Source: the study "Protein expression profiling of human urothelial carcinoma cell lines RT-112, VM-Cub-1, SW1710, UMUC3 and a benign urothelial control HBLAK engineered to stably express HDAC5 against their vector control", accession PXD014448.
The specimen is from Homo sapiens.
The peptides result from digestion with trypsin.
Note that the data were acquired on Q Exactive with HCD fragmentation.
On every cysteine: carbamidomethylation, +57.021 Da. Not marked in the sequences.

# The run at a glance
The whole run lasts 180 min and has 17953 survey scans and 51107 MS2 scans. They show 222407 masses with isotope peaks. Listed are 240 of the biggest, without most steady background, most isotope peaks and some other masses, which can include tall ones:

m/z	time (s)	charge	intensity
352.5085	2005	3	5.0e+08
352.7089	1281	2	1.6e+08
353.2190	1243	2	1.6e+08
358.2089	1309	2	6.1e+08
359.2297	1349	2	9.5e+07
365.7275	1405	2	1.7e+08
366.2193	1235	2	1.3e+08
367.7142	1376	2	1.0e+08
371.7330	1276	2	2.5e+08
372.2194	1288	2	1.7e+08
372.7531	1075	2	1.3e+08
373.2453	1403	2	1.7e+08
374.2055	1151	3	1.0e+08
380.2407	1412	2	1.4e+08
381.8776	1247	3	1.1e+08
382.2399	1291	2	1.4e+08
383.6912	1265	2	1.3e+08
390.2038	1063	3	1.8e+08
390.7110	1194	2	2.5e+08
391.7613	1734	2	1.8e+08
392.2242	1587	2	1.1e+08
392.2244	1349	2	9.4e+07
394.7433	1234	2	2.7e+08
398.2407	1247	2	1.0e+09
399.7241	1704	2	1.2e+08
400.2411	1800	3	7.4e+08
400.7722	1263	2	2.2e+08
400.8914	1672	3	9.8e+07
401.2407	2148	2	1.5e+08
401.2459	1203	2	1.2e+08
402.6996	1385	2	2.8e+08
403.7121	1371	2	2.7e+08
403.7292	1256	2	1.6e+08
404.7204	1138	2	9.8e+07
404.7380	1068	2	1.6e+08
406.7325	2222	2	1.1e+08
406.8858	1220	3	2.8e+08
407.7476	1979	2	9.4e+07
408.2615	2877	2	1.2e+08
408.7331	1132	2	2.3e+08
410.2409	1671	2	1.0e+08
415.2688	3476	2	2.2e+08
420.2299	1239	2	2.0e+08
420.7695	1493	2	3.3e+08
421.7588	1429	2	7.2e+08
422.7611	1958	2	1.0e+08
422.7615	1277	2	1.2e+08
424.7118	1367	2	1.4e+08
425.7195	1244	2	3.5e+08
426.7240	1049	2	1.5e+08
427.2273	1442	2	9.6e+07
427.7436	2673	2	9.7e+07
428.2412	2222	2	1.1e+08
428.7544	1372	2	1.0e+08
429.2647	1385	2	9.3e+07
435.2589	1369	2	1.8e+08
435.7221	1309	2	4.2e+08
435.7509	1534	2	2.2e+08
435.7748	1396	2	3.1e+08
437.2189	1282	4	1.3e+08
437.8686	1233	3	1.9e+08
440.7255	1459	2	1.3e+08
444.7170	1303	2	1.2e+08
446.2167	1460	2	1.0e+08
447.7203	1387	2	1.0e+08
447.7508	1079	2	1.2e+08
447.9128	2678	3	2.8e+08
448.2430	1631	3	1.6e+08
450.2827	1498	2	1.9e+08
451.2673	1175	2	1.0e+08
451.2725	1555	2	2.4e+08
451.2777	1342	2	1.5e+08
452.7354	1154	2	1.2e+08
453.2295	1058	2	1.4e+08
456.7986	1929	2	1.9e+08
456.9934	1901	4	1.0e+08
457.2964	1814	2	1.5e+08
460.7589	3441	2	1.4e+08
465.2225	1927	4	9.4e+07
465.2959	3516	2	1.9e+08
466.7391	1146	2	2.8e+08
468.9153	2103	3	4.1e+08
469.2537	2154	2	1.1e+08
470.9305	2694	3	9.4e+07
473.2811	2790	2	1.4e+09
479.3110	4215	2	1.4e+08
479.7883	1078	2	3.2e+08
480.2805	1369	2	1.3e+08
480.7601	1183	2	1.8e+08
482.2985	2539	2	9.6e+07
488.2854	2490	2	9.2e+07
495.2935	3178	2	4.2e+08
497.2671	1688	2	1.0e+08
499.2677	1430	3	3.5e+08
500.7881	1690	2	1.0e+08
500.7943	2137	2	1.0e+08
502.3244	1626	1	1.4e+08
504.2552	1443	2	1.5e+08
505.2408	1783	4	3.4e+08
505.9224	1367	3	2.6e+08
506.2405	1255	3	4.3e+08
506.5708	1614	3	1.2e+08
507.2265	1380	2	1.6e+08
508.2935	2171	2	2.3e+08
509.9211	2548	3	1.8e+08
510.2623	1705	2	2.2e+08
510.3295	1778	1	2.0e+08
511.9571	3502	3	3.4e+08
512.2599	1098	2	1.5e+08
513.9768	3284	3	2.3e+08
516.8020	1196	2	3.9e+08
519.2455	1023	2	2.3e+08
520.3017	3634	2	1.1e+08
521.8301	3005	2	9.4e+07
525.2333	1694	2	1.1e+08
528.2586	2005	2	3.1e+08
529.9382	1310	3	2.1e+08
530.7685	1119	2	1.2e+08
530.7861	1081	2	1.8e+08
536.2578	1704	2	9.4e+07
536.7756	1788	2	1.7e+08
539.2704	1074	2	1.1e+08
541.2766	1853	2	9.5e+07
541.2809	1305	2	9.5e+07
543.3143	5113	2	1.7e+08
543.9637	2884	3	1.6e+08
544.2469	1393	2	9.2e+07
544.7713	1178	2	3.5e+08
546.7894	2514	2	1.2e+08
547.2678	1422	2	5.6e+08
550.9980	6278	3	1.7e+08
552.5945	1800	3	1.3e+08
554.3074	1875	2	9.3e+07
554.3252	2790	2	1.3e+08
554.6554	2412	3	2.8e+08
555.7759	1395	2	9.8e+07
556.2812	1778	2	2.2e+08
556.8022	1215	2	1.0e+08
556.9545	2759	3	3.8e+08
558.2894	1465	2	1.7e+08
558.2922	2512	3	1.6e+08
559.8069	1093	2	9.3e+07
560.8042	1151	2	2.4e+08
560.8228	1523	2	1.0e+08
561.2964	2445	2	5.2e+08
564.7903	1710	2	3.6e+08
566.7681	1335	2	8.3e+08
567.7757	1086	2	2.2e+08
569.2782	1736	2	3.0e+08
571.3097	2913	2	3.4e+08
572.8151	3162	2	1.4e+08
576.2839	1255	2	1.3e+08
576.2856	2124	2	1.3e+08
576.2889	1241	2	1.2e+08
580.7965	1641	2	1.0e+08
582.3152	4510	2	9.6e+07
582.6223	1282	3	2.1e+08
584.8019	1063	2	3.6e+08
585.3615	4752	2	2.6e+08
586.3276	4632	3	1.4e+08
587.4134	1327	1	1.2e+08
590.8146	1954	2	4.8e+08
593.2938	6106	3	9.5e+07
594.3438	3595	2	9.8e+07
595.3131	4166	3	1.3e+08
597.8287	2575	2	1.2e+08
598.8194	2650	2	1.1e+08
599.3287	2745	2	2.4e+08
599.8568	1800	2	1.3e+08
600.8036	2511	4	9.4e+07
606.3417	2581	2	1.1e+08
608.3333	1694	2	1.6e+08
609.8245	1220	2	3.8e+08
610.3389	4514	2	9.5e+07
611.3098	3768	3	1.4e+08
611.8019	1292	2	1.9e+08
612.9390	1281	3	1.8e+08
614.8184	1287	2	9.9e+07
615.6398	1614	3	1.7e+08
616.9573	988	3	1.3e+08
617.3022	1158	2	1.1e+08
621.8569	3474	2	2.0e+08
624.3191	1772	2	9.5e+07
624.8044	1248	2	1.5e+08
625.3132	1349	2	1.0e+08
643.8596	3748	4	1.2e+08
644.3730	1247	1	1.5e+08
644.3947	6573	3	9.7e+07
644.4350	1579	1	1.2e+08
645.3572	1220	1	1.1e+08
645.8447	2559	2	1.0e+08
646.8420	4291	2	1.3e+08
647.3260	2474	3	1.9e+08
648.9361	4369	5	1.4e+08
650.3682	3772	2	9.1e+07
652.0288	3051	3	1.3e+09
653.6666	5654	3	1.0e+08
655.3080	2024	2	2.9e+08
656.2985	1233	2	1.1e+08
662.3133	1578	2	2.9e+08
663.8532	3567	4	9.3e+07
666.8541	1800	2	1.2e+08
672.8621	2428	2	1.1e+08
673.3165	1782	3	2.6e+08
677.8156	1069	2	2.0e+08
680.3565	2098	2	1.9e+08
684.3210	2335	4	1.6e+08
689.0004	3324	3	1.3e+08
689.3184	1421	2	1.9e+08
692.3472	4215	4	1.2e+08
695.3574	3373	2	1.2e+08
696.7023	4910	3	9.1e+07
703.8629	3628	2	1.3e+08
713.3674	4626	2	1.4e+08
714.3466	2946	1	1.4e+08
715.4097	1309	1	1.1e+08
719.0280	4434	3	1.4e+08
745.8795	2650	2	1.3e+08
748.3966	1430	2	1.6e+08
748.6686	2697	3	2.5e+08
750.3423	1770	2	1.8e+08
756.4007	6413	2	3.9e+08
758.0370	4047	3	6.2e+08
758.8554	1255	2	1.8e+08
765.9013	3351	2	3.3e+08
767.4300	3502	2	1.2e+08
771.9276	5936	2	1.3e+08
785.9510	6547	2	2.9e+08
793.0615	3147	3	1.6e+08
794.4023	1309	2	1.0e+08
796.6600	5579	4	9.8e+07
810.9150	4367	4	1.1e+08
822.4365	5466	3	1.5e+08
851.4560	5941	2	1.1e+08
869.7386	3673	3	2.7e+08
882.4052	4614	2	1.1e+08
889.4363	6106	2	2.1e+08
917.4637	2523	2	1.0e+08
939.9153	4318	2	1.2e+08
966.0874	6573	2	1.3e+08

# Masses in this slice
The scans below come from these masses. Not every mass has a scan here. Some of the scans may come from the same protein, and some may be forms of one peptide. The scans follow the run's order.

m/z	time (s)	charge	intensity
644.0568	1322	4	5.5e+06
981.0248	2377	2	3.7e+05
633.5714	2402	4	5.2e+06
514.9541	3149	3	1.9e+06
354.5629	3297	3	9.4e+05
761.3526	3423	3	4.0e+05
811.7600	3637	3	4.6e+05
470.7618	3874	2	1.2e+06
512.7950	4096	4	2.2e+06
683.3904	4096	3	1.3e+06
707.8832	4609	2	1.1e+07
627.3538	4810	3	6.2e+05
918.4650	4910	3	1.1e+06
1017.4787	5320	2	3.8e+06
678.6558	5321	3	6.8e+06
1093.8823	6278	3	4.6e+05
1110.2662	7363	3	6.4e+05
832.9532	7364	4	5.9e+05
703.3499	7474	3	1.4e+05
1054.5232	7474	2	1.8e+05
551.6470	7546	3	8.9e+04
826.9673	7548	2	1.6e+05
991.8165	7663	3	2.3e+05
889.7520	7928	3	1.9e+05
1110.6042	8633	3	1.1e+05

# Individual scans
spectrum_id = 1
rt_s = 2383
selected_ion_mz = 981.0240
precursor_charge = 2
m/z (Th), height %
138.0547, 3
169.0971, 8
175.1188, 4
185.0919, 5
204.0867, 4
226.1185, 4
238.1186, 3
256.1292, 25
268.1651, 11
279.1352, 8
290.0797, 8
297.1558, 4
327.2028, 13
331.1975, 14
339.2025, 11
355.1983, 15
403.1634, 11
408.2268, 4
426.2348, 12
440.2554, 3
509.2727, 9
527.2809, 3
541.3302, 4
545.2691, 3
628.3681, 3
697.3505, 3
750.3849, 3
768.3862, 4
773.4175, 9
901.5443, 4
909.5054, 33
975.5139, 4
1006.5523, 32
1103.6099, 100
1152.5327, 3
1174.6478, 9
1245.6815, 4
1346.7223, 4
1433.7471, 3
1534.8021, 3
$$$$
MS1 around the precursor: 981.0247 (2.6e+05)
Assignment: unidentified

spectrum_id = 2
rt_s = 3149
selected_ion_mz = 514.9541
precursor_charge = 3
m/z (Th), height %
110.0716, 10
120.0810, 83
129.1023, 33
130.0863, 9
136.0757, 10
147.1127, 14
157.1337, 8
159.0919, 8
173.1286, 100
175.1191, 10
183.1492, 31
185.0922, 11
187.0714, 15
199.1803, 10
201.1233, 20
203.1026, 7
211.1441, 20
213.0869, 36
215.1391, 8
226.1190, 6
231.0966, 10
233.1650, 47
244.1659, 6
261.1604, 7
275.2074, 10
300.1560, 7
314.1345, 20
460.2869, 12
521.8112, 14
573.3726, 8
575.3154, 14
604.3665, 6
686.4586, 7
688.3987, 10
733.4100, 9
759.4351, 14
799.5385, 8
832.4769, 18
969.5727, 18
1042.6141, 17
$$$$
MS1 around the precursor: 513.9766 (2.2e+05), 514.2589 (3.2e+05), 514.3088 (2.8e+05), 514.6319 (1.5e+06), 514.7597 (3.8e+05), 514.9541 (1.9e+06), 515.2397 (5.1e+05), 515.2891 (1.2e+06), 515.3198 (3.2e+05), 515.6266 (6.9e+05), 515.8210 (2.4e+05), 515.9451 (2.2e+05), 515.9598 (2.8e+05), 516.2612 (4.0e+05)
Assignment: LFPDTPLALDANKK
Assignment confidence: confident
From: Interleukin enhancer-binding factor 3 (ILF3, Q12906)
Fragment matches:
120.08  Imm-F
129.10  y1-18
130.09  y1-17
147.11  y1
233.17  a2
261.16  b2
275.21  y2
300.16  int. ALD
314.13  int. PDT
460.29  y4
575.32  y5
688.40  y6
759.44  y7
969.57  y9
Further peaks fit a co-eluting peptide: SLGEIPIVESEIKK (3+, m/z 514.63): b2 201.12, y5 604.37, y6 733.41, y7 832.48, y9 1042.61

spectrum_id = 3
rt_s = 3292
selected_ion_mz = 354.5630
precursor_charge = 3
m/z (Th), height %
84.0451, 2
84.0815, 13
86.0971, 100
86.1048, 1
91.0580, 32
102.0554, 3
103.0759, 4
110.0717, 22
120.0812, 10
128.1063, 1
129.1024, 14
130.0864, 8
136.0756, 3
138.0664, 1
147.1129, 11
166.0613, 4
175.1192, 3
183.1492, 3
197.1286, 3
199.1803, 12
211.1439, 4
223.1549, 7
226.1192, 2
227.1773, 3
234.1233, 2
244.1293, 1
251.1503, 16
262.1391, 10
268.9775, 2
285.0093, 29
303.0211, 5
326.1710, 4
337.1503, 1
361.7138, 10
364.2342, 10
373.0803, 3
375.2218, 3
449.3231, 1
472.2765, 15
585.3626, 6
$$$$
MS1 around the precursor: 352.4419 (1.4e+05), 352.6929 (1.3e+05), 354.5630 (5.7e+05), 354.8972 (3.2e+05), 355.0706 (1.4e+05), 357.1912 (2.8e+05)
Assignment: LLIHLPLDK
Assignment confidence: confident
From: Protein furry homolog-like (FRYL, O94915)
Fragment matches:
84.08  Imm-K-17
86.10  Imm-L/I
110.07  Imm-H
129.10  y1-18
130.09  y1-17
147.11  y1
183.15  int. LP-28
199.18  a2
211.14  int. LP
223.15  int. IH-28
227.18  b2
244.13  y2-18
251.15  int. IH
262.14  y2
326.17  int. PLD
361.71  y6^2
364.23  int. LIH
375.22  y3
472.28  y4
585.36  y5

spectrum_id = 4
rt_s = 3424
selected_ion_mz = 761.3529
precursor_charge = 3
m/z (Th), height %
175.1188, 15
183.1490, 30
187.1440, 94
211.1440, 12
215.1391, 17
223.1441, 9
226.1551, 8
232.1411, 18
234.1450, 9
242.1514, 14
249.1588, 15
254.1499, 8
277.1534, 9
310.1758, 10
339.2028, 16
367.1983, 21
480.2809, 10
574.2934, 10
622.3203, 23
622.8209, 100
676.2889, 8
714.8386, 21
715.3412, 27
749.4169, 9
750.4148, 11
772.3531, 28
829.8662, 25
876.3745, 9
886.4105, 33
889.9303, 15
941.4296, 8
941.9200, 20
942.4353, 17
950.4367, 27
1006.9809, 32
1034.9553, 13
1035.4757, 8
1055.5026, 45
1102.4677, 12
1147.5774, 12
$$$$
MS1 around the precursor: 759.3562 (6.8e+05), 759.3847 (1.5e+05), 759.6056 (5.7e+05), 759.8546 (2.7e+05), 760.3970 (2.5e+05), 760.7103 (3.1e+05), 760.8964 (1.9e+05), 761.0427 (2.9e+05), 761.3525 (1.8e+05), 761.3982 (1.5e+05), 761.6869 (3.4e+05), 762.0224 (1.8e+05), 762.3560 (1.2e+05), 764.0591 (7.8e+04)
Assignment: TLCEGPQRFEEYEYLGYK
Assignment confidence: probable
From: Prolyl 3-hydroxylase 2 (P3H2, Q8IVL5)
Fragment matches:
187.14  a2
215.14  b2
310.18  y2
367.20  y3
480.28  y4
889.93  y14^2
942.44  b8

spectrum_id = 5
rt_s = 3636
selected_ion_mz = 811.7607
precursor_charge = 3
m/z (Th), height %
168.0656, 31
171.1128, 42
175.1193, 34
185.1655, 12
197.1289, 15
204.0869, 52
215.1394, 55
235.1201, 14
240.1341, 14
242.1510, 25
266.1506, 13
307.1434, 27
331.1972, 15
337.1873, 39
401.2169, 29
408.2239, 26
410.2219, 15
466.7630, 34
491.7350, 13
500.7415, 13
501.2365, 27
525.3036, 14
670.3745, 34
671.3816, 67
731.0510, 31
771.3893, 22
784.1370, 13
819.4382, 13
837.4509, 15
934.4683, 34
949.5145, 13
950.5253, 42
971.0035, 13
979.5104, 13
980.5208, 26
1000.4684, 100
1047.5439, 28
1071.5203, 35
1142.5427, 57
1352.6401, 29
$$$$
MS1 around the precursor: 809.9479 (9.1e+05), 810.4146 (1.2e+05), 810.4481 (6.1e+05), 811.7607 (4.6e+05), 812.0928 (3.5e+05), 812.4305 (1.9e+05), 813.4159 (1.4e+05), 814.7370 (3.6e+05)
Assignment: ELPPAAAIGATSLVAAPHSSSSSPSK
Assignment confidence: possible
From: GTPase-activating protein and VPS9 domain-containing protein 1 (GAPVD1, Q14C86), if the peptide is right
Fragment matches:
215.14  a2
240.13  int. PAA
242.15  int. AIG
266.15  int. PPA
331.20  y3
337.19  int. PPAA
408.22  int. PPAAA
491.74  y10-18^2
500.74  y10^2
731.05  y24^3
1000.47  y10
1047.54  y23^2
1142.54  y12

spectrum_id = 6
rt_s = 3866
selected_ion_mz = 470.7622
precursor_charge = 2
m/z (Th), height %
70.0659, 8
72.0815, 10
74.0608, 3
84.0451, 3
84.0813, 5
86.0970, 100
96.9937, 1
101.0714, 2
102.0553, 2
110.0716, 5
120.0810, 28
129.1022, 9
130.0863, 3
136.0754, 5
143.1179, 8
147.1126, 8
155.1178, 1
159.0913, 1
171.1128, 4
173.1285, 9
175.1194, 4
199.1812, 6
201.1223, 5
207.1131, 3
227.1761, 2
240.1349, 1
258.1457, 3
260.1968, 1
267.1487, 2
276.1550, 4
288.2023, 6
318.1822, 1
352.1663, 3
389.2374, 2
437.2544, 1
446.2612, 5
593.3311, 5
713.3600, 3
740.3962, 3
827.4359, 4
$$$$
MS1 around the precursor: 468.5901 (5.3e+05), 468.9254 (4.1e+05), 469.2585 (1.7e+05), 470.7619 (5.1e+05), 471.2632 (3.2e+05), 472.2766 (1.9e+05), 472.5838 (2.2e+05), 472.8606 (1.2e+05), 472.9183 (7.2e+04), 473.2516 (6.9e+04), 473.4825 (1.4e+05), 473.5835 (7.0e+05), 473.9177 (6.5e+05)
Assignment: LSFFGLEK
Assignment confidence: confident
From: Zinc transporter ZIP10 (SLC39A10, Q9ULF5)
Fragment matches:
84.05  Imm-E-18
84.08  Imm-K-17
86.10  Imm-L/I
102.06  Imm-E
120.08  Imm-F
129.10  y1-18
130.09  y1-17
143.12  int. GL-28
147.11  y1
171.11  int. GL
173.13  a2
201.12  b2
258.15  y2-18
276.16  y2
318.18  int. FGL
352.17  int. FFG
389.24  y3
446.26  y4
593.33  y5
740.40  y6
827.44  y7

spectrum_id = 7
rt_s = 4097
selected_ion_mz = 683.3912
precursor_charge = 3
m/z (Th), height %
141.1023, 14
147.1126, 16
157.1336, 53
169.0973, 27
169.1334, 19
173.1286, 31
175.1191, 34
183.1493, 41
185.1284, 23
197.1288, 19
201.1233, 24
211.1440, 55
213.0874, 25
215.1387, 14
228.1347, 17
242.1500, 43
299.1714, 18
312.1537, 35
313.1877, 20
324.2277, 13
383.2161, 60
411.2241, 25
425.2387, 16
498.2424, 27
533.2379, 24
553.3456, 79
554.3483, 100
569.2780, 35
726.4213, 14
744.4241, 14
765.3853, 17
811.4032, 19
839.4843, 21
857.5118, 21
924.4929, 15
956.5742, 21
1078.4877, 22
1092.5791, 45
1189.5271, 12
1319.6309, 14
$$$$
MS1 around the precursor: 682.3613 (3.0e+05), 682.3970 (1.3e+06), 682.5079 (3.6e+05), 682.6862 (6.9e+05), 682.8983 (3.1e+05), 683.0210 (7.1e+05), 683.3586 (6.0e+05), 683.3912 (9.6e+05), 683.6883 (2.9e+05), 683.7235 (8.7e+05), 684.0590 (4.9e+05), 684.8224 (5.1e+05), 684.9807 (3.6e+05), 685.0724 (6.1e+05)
Assignment: KISSIQSIVPALEIAN(+0.98)AHR
Assignment confidence: confident
From: 60 kDa heat shock protein, mitochondrial (HSPD1, P10809)
Fragment matches:
175.12  y1
383.22  y3
411.22  int. PALE
498.24  y4
569.28  y5
726.42  b7-18
744.42  b7
811.40  y7
857.51  b8
924.49  y8
956.57  b9
1092.58  y10

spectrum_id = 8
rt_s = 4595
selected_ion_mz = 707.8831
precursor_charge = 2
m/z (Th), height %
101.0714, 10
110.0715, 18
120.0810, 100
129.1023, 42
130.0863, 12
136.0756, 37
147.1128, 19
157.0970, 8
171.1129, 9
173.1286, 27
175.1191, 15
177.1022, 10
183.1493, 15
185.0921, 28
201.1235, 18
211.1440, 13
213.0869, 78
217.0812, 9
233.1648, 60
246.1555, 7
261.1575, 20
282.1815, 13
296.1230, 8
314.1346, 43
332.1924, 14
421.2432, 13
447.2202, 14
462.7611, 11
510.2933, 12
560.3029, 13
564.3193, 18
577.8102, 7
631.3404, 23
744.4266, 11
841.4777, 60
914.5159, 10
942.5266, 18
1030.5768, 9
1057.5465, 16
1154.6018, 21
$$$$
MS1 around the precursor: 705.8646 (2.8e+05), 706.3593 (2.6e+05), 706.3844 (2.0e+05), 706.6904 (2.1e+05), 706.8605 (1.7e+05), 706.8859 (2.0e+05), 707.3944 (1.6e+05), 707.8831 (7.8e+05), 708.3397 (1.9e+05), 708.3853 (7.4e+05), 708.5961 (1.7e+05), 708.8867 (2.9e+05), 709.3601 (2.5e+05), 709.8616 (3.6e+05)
Against scan 2, the neutral mass is about 128.09 Da lighter. The peaks in common include scan 2's b2 and y1. Shifted by that mass: that scan's y4 to 332.19 (y3 here), y5 to 447.22 (y4 here), y6 to 560.30 (y5 here), y7 to 631.34 (y6 here), y9 to 841.48 (y8 here).
Assignment: LFPDTPLALDANK
Assignment confidence: confident
From: Interleukin enhancer-binding factor 3 (ILF3, Q12906)
Fragment matches:
120.08  Imm-F
129.10  y1-18
130.09  y1-17
147.11  y1
183.15  int. PL-28
185.09  int. PD-28
211.14  int. PL
213.09  int. PD
217.08  int. DT
233.16  a2
261.16  b2
282.18  int. PLA
296.12  int. PDT-18
314.13  int. PDT
332.19  y3
421.24  y8^2
447.22  y4
462.76  y9-18^2
510.29  int. PLALD
560.30  y5
577.81  y11^2
631.34  y6
744.43  y7
841.48  y8
942.53  y9
1057.55  y10
1154.60  b11

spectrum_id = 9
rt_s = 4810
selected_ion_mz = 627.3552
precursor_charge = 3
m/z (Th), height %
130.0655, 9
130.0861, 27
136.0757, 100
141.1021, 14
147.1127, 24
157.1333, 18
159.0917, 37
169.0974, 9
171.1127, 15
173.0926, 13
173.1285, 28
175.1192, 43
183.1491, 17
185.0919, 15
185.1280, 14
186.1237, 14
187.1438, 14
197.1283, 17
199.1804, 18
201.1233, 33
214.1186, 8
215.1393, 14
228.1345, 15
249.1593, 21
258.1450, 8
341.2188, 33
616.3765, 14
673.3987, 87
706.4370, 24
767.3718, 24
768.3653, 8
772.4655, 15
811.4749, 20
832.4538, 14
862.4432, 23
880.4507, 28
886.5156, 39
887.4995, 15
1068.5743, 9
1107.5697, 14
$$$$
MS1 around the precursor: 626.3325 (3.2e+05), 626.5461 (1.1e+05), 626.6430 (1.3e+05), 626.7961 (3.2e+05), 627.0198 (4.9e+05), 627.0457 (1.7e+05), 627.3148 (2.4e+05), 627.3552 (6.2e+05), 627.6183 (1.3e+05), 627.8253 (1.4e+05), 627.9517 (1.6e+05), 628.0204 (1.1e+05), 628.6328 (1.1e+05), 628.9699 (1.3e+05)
Assignment: LNVSQQPLLDVEGNLIK
Assignment confidence: probable
From: Mismatch repair endonuclease PMS2 (PMS2, P54278)
Fragment matches:
130.09  y1-17
147.11  y1
187.14  y3^2
228.13  b2
341.22  int. NLI
673.40  y6
772.47  y7
887.50  y8

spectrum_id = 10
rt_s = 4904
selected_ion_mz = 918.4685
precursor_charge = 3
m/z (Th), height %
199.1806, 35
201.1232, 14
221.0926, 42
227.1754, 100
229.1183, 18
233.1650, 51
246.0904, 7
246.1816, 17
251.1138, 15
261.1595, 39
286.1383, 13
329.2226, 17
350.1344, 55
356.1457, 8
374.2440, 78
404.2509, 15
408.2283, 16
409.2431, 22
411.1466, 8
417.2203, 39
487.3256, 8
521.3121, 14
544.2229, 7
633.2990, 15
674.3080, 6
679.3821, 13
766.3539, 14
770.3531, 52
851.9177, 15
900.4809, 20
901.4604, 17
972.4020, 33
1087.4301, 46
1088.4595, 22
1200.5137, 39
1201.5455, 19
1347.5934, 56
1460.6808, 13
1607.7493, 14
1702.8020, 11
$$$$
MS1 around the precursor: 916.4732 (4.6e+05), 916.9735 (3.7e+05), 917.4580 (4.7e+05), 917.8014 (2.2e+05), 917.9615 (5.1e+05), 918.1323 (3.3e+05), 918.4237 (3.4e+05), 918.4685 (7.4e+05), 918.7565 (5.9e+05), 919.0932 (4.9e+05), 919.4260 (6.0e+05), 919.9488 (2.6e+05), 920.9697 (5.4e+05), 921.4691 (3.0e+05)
Assignment: TAAESFKGKILFIFIDSDHTDNQR
Assignment confidence: probable
From: Protein disulfide-isomerase (P4HB, P07237)
Fragment matches:
374.24  int. ILF
408.23  int. FIF
417.22  y3
487.33  int. ILFI
521.31  int. LFIF
544.22  y9^2
633.30  y5
674.31  y11^2
770.35  y6
851.92  y14-18^2
972.40  y8
1087.43  y9
1200.51  y10
1347.59  y11
1460.68  y12
1607.75  y13
1702.80  y14-18

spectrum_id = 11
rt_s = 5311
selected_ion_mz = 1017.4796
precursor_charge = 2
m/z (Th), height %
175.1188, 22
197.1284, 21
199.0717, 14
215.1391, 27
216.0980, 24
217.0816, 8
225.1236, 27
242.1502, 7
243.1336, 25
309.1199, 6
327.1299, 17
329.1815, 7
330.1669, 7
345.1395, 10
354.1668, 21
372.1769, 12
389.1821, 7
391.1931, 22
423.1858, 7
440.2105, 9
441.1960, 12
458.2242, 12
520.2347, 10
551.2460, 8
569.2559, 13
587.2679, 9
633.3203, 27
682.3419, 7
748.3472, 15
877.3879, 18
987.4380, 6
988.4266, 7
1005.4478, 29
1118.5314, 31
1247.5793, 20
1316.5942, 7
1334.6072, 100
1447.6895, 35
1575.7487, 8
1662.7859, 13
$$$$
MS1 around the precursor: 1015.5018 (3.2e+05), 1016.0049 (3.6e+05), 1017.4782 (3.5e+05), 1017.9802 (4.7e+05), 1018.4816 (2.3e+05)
Assignment: ELESQISELQEDLESER
Assignment confidence: confident
From: Myosin-9 (MYH9, P35579)
Fragment matches:
175.12  y1
199.07  int. ES-18
215.14  a2
216.10  int. SQ
217.08  int. ES
225.12  b2-18
242.15  int. QI
243.13  b2
327.13  int. ESQ-18
329.18  int. SQI
330.17  int. LES
345.14  int. ESQ
354.17  b3-18
372.18  b3
391.19  y3
441.20  b4-18
458.22  int. LESQ
520.23  y4
569.26  b5-18
587.27  b5
633.32  y5
682.34  b6-18
748.35  y6
877.39  y7
987.44  y8-18
988.43  y8-17
1005.45  y8
1118.53  y9
1247.58  y10
1316.59  y11-18
1334.61  y11
1447.69  y12
1575.75  y13
1662.79  y14

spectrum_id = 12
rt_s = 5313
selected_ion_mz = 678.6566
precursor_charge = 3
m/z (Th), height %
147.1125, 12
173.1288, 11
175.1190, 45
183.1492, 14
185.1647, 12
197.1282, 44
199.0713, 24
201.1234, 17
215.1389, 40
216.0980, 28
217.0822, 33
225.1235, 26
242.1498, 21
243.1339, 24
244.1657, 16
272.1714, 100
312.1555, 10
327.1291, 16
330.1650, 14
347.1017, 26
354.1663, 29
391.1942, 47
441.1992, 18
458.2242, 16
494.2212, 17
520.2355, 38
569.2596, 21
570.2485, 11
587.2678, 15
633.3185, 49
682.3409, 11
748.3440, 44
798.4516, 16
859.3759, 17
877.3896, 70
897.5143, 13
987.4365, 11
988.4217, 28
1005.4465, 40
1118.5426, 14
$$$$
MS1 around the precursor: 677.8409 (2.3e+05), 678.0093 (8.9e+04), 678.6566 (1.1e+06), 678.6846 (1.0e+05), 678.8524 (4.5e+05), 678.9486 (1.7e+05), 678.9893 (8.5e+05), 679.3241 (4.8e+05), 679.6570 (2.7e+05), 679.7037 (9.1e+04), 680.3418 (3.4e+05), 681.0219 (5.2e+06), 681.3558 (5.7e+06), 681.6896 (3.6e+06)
The same neutral mass as scan 11, at another charge and at about the same time. Recurring here: that scan's y1, y3, y4, y5, y6, y7, y8 and y9.
Assignment: ELESQISELQEDLESER
Assignment confidence: confident
From: Myosin-9 (MYH9, P35579)
Fragment matches:
173.13  int. IS-28
175.12  y1
199.07  int. ES-18
201.12  int. IS
215.14  a2
216.10  int. SQ
217.08  int. ES
225.12  b2-18
242.15  int. QI
243.13  b2
312.16  int. LES-18
330.17  int. LES
354.17  b3-18
391.19  y3
441.20  b4-18
458.22  int. LESQ
494.22  y8-18^2
520.24  y4
569.26  b5-18
587.27  b5
633.32  y5
682.34  b6-18
748.34  y6
859.38  y7-18
877.39  y7
987.44  y8-18
988.42  y8-17
1005.45  y8
1118.54  y9

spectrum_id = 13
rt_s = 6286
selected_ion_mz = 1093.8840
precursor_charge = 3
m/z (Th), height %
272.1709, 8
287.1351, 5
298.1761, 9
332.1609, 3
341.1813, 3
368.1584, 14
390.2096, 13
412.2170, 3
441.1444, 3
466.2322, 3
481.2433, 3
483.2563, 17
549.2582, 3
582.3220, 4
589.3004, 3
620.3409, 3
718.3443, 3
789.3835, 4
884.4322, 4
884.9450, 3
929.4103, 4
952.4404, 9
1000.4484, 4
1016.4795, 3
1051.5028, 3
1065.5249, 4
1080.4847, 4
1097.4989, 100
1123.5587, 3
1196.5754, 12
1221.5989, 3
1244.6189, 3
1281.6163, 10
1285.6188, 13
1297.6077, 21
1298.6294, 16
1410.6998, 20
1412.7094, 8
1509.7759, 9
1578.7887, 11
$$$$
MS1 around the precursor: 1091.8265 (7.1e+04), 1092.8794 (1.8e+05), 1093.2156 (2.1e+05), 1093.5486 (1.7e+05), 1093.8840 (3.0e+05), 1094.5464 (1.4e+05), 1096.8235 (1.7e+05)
Assignment: M(+15.99)KETAEAYLGQPVKHAVITVPAYFNDSQR
Assignment confidence: probable
From: Heat shock 70 kDa protein 6 (HSPA6, P17066)
Fragment matches:
298.18  int. TVP
332.16  int. PAY
341.18  b3-64
390.21  y3
549.26  y9^2
929.41  y7
1000.45  y8
1080.48  y9-17
1097.50  y9
1196.58  y10
1297.61  y11
1410.70  y12
1509.78  y13

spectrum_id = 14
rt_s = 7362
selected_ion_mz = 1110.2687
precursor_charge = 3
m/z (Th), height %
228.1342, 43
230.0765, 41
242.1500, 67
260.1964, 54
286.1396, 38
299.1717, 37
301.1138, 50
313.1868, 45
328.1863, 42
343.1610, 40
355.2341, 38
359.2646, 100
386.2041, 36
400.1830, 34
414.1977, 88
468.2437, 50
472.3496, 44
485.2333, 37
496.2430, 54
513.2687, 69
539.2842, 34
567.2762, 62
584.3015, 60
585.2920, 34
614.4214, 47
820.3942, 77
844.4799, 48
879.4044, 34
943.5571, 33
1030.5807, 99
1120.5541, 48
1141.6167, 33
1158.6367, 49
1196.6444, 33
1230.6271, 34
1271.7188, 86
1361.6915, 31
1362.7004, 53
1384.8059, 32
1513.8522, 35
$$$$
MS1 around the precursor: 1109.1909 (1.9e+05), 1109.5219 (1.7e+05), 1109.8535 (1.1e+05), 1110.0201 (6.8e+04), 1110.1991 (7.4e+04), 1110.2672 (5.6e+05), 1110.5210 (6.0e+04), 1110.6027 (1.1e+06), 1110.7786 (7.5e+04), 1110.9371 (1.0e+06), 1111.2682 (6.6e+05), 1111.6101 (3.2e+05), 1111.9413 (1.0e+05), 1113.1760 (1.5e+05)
Assignment: VADNLAIQLAAVTEDKYEILQSVDDAAIVIK
Assignment confidence: confident
From: Interleukin enhancer-binding factor 3 (ILF3, Q12906)
Fragment matches:
228.13  int. NL
230.08  int. DN
242.15  int. IQ
260.20  y2
286.14  b3
299.17  int. NLA
301.11  int. ADN
313.19  int. AIQ
343.16  int. DNL
355.23  int. IQL
359.26  y3
400.18  b4
414.20  int. ADNL
472.35  y4
496.24  b5-17
513.27  b5
567.28  b6-17
584.30  b6
614.42  y6
844.48  y8
943.56  y9
1030.58  y10
1141.62  y11-17
1158.64  y11
1271.72  y12
1384.81  y13
1513.85  y14

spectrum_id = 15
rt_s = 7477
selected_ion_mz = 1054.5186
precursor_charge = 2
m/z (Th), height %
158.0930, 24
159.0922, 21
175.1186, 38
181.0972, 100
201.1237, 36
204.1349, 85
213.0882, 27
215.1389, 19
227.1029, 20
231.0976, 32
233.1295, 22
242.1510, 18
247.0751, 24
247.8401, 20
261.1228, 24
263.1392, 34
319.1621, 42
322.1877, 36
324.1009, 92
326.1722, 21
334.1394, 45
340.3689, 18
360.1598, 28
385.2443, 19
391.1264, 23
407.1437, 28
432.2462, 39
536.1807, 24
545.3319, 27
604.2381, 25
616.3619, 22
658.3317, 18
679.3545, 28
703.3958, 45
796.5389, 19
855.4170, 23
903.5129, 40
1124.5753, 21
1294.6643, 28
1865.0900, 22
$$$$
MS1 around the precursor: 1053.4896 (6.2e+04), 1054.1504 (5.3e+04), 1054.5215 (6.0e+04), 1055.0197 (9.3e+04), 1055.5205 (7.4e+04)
Assignment: YCTEIFDYLSLSAIIDGK
Assignment confidence: confident
From: Serine/threonine-protein phosphatase 4 catalytic subunit (PPP4C, P60510)
Fragment matches:
204.13  y2
319.16  y3
324.10  b2
385.24  int. LSAI
391.13  int. CTE
407.14  b3-18
432.25  y4
536.18  b4-18
545.33  y5
616.36  y6
703.40  y7
903.51  y9
1294.66  y12

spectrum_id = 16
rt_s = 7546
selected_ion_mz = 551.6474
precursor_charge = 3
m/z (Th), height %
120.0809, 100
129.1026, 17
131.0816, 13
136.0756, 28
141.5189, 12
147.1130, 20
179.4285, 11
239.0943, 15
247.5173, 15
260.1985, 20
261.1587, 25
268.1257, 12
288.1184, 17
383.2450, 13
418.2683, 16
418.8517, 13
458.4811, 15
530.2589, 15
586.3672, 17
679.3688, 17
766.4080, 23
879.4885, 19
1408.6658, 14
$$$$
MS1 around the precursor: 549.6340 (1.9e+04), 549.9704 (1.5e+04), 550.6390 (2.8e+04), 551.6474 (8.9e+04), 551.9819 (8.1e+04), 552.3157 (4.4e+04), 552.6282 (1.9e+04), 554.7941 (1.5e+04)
Assignment: SEALFLLLSNFTGLK
Assignment confidence: confident
From: Prolyl 3-hydroxylase OGFOD1 (OGFOD1, Q8N543)
Fragment matches:
120.08  Imm-F
129.10  y1-18
147.11  y1
260.20  y2
261.16  int. LF
288.12  b3
418.27  y4
530.26  b5-18
679.37  y6
766.41  y7
879.49  y8

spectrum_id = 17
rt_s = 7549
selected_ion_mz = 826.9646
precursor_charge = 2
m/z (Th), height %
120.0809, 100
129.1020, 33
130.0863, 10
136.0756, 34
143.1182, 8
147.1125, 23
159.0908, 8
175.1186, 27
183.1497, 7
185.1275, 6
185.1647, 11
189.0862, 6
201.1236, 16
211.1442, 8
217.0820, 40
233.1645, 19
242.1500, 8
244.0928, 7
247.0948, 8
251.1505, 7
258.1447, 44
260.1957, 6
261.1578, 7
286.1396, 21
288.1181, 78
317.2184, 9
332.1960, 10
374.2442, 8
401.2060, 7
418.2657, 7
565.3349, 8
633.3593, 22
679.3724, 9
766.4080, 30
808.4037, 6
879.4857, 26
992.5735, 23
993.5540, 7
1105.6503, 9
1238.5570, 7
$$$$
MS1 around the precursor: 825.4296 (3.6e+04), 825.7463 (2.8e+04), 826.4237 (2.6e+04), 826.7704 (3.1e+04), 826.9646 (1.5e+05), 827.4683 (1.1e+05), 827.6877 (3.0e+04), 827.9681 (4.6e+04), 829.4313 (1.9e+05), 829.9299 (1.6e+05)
The same neutral mass as scan 16, in a different charge state and at about the same time. The peaks in common include that scan's b3, y1, y2, y4, y6, y7 and y8.
Assignment: SEALFLLLSNFTGLK
Assignment confidence: confident
From: Prolyl 3-hydroxylase OGFOD1 (OGFOD1, Q8N543)
Fragment matches:
120.08  Imm-F
129.10  y1-18
130.09  y1-17
147.11  y1
185.13  int. AL
189.09  a2
201.12  int. LS
217.08  b2
233.16  int. LF-28
260.20  y2
261.16  int. LF
288.12  b3
317.22  y3
332.20  int. ALF
374.24  int. LFL
401.21  b4
418.27  y4
565.33  y5
679.37  y6
766.41  y7
879.49  y8
992.57  y9
1105.65  y10

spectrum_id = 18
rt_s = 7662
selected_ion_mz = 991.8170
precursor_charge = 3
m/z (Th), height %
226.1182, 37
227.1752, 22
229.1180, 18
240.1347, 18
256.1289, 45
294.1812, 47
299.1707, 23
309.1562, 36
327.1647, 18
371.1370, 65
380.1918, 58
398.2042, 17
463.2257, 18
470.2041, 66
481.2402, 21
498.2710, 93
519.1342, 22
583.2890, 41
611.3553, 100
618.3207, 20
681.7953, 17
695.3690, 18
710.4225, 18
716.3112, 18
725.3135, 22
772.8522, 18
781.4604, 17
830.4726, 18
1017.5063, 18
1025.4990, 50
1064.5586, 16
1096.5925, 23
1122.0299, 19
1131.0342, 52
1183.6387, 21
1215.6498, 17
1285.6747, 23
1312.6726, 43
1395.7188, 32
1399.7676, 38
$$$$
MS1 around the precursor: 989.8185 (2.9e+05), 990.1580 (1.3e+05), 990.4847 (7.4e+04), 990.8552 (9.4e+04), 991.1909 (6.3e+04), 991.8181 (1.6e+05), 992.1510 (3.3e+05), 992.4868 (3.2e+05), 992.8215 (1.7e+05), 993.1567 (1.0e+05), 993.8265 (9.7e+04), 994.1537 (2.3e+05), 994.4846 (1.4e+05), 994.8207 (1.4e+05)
Assignment: TGPAATTLPDGAAAESLVESSEVAVIGFFK and a calcium ion in place of two protons (+37.947 Da), position not fixed by the fragments
Assignment confidence: possible
From: Protein disulfide-isomerase (P4HB, P07237), if the peptide is right
Fragment matches:
226.12  int. GPA
229.12  int. VE
240.13  int. PAA
256.13  b3
294.18  y2
299.17  a4
309.16  b4-18
327.16  b4
380.19  b5-18
398.20  b5
481.24  b6-18
498.27  y4
611.36  y5
695.37  b8-18
710.42  y6
781.46  y7
1122.03  y22-18^2
1131.03  y22^2
1183.64  y11
1312.67  y12

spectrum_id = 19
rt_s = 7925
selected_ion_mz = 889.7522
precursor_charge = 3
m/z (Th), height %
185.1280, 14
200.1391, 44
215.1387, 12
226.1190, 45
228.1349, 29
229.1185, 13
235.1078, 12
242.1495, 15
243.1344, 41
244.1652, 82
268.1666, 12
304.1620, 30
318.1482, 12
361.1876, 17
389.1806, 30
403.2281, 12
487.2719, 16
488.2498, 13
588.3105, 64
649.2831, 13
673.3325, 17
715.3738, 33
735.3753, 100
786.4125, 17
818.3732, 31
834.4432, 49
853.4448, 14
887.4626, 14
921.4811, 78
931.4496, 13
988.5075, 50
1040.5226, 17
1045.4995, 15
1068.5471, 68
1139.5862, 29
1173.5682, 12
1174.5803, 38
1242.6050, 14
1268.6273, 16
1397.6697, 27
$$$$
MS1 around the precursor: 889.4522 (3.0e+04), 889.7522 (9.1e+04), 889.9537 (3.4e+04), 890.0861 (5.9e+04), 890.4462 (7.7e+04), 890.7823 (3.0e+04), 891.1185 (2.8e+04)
Assignment: YGDELAWSEVENVWTTLADGWPK isolated at M+1
Assignment confidence: likely
Close rivals: YGDELAWSEVEN(+0.98)VWTTLADGWPK (unlikely)
From: Protein furry homolog-like (FRYL, O94915)
Fragment matches for the first candidate:
244.17  y2
389.18  int. WTT
487.27  y4
488.25  int. VWTT
649.28  b6
673.33  y6
786.41  y7
887.46  y8
988.51  y9
1174.58  y10

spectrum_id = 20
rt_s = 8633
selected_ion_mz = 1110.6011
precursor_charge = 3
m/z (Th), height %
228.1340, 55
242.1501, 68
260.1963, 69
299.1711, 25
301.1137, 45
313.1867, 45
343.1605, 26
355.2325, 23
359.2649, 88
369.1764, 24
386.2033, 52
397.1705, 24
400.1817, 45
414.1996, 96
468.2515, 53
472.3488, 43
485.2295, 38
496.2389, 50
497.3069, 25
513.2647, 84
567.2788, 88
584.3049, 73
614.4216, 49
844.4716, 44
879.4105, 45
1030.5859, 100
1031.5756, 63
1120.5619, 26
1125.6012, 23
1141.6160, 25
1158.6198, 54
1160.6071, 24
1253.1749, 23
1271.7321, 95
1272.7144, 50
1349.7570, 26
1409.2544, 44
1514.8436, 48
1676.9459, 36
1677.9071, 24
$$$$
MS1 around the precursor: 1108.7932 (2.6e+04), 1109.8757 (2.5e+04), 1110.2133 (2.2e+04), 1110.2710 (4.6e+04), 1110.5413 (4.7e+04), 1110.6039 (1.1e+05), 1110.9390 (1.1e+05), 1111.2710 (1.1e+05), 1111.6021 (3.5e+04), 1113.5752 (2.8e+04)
Assignment: VADNLAIQLAAVTEDKYEILQ(+0.98)SVDDAAIVIK
Assignment confidence: unlikely
Close rivals: VADNLAIQLAAVTEDKYEILQSVDDAAIVIK isolated at M+1 (unlikely); VADNLAIQ(+0.98)LAAVTEDKYEILQSVDDAAIVIK (unlikely)
From: Interleukin enhancer-binding factor 3 (ILF3, Q12906), if the peptide is right
Fragment matches for the first candidate:
228.13  int. NL
242.15  int. IQ
260.20  y2
299.17  int. NLA
301.11  int. ADN
313.19  int. AIQ
343.16  int. DNL
355.23  int. IQL
359.26  y3
400.18  b4
414.20  int. ADNL
472.35  y4
496.24  b5-17
513.26  b5
567.28  b6-17
584.30  b6
614.42  y6
844.47  y8
1030.59  y10
1125.60  y20^2
1141.62  y11-18
1253.17  y23^2
1272.71  y12
1409.25  y26^2
1514.84  y14
1677.91  y15

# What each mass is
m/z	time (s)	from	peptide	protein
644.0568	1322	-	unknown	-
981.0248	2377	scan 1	unknown	-
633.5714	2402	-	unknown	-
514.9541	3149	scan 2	LFPDTPLALDANKK	ILF3
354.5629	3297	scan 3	LLIHLPLDK	FRYL
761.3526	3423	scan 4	TLCEGPQRFEEYEYLGYK	P3H2
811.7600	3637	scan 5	ELPPAAAIGATSLVAAPHSSSSSPSK (uncertain)	GAPVD1, if the peptide is right
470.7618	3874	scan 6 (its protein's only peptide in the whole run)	LSFFGLEK	SLC39A10 (rests on one peptide)
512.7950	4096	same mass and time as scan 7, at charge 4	KISSIQSIVPALEIAN(+0.98)AHR	HSPD1
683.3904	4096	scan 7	KISSIQSIVPALEIAN(+0.98)AHR	HSPD1
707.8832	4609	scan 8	LFPDTPLALDANK	ILF3
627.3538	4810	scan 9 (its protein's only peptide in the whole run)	LNVSQQPLLDVEGNLIK	PMS2 (rests on one peptide)
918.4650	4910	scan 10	TAAESFKGKILFIFIDSDHTDNQR	P4HB
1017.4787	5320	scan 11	ELESQISELQEDLESER	MYH9
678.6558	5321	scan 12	ELESQISELQEDLESER	MYH9
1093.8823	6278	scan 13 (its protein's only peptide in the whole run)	M(+15.99)KETAEAYLGQPVKHAVITVPAYFNDSQR	HSPA6 (rests on one peptide)
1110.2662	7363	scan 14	VADNLAIQLAAVTEDKYEILQSVDDAAIVIK	ILF3
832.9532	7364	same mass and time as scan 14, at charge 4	VADNLAIQLAAVTEDKYEILQSVDDAAIVIK	ILF3
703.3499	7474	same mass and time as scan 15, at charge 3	YCTEIFDYLSLSAIIDGK	PPP4C
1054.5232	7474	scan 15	YCTEIFDYLSLSAIIDGK	PPP4C
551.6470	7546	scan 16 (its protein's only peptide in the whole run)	SEALFLLLSNFTGLK	OGFOD1 (rests on one peptide)
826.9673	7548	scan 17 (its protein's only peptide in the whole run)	SEALFLLLSNFTGLK	OGFOD1 (rests on one peptide)
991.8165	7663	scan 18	TGPAATTLPDGAAAESLVESSEVAVIGFFK with a calcium ion in place of two protons (+37.947 Da); the site is not settled (only a guess)	P4HB, if the peptide is right
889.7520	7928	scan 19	YGDELAWSEVENVWTTLADGWPK isolated at M+1 (uncertain)	FRYL
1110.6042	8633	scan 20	VADNLAIQLAAVTEDKYEILQ(+0.98)SVDDAAIVIK (only a guess)	ILF3, if the peptide is right

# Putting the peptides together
- Scans 2, 8 and 14: 3 peptides of Interleukin enhancer-binding factor 3 (ILF3, Q12906). These scans cover residues 128-158 and 588-601 of its 894 residues. Scan 20 may belong here too.
- Scans 3 and 19: 2 peptides of Protein furry homolog-like (FRYL, O94915). These scans cover residues 1376-1398 and 2029-2037 of its 3013 residues.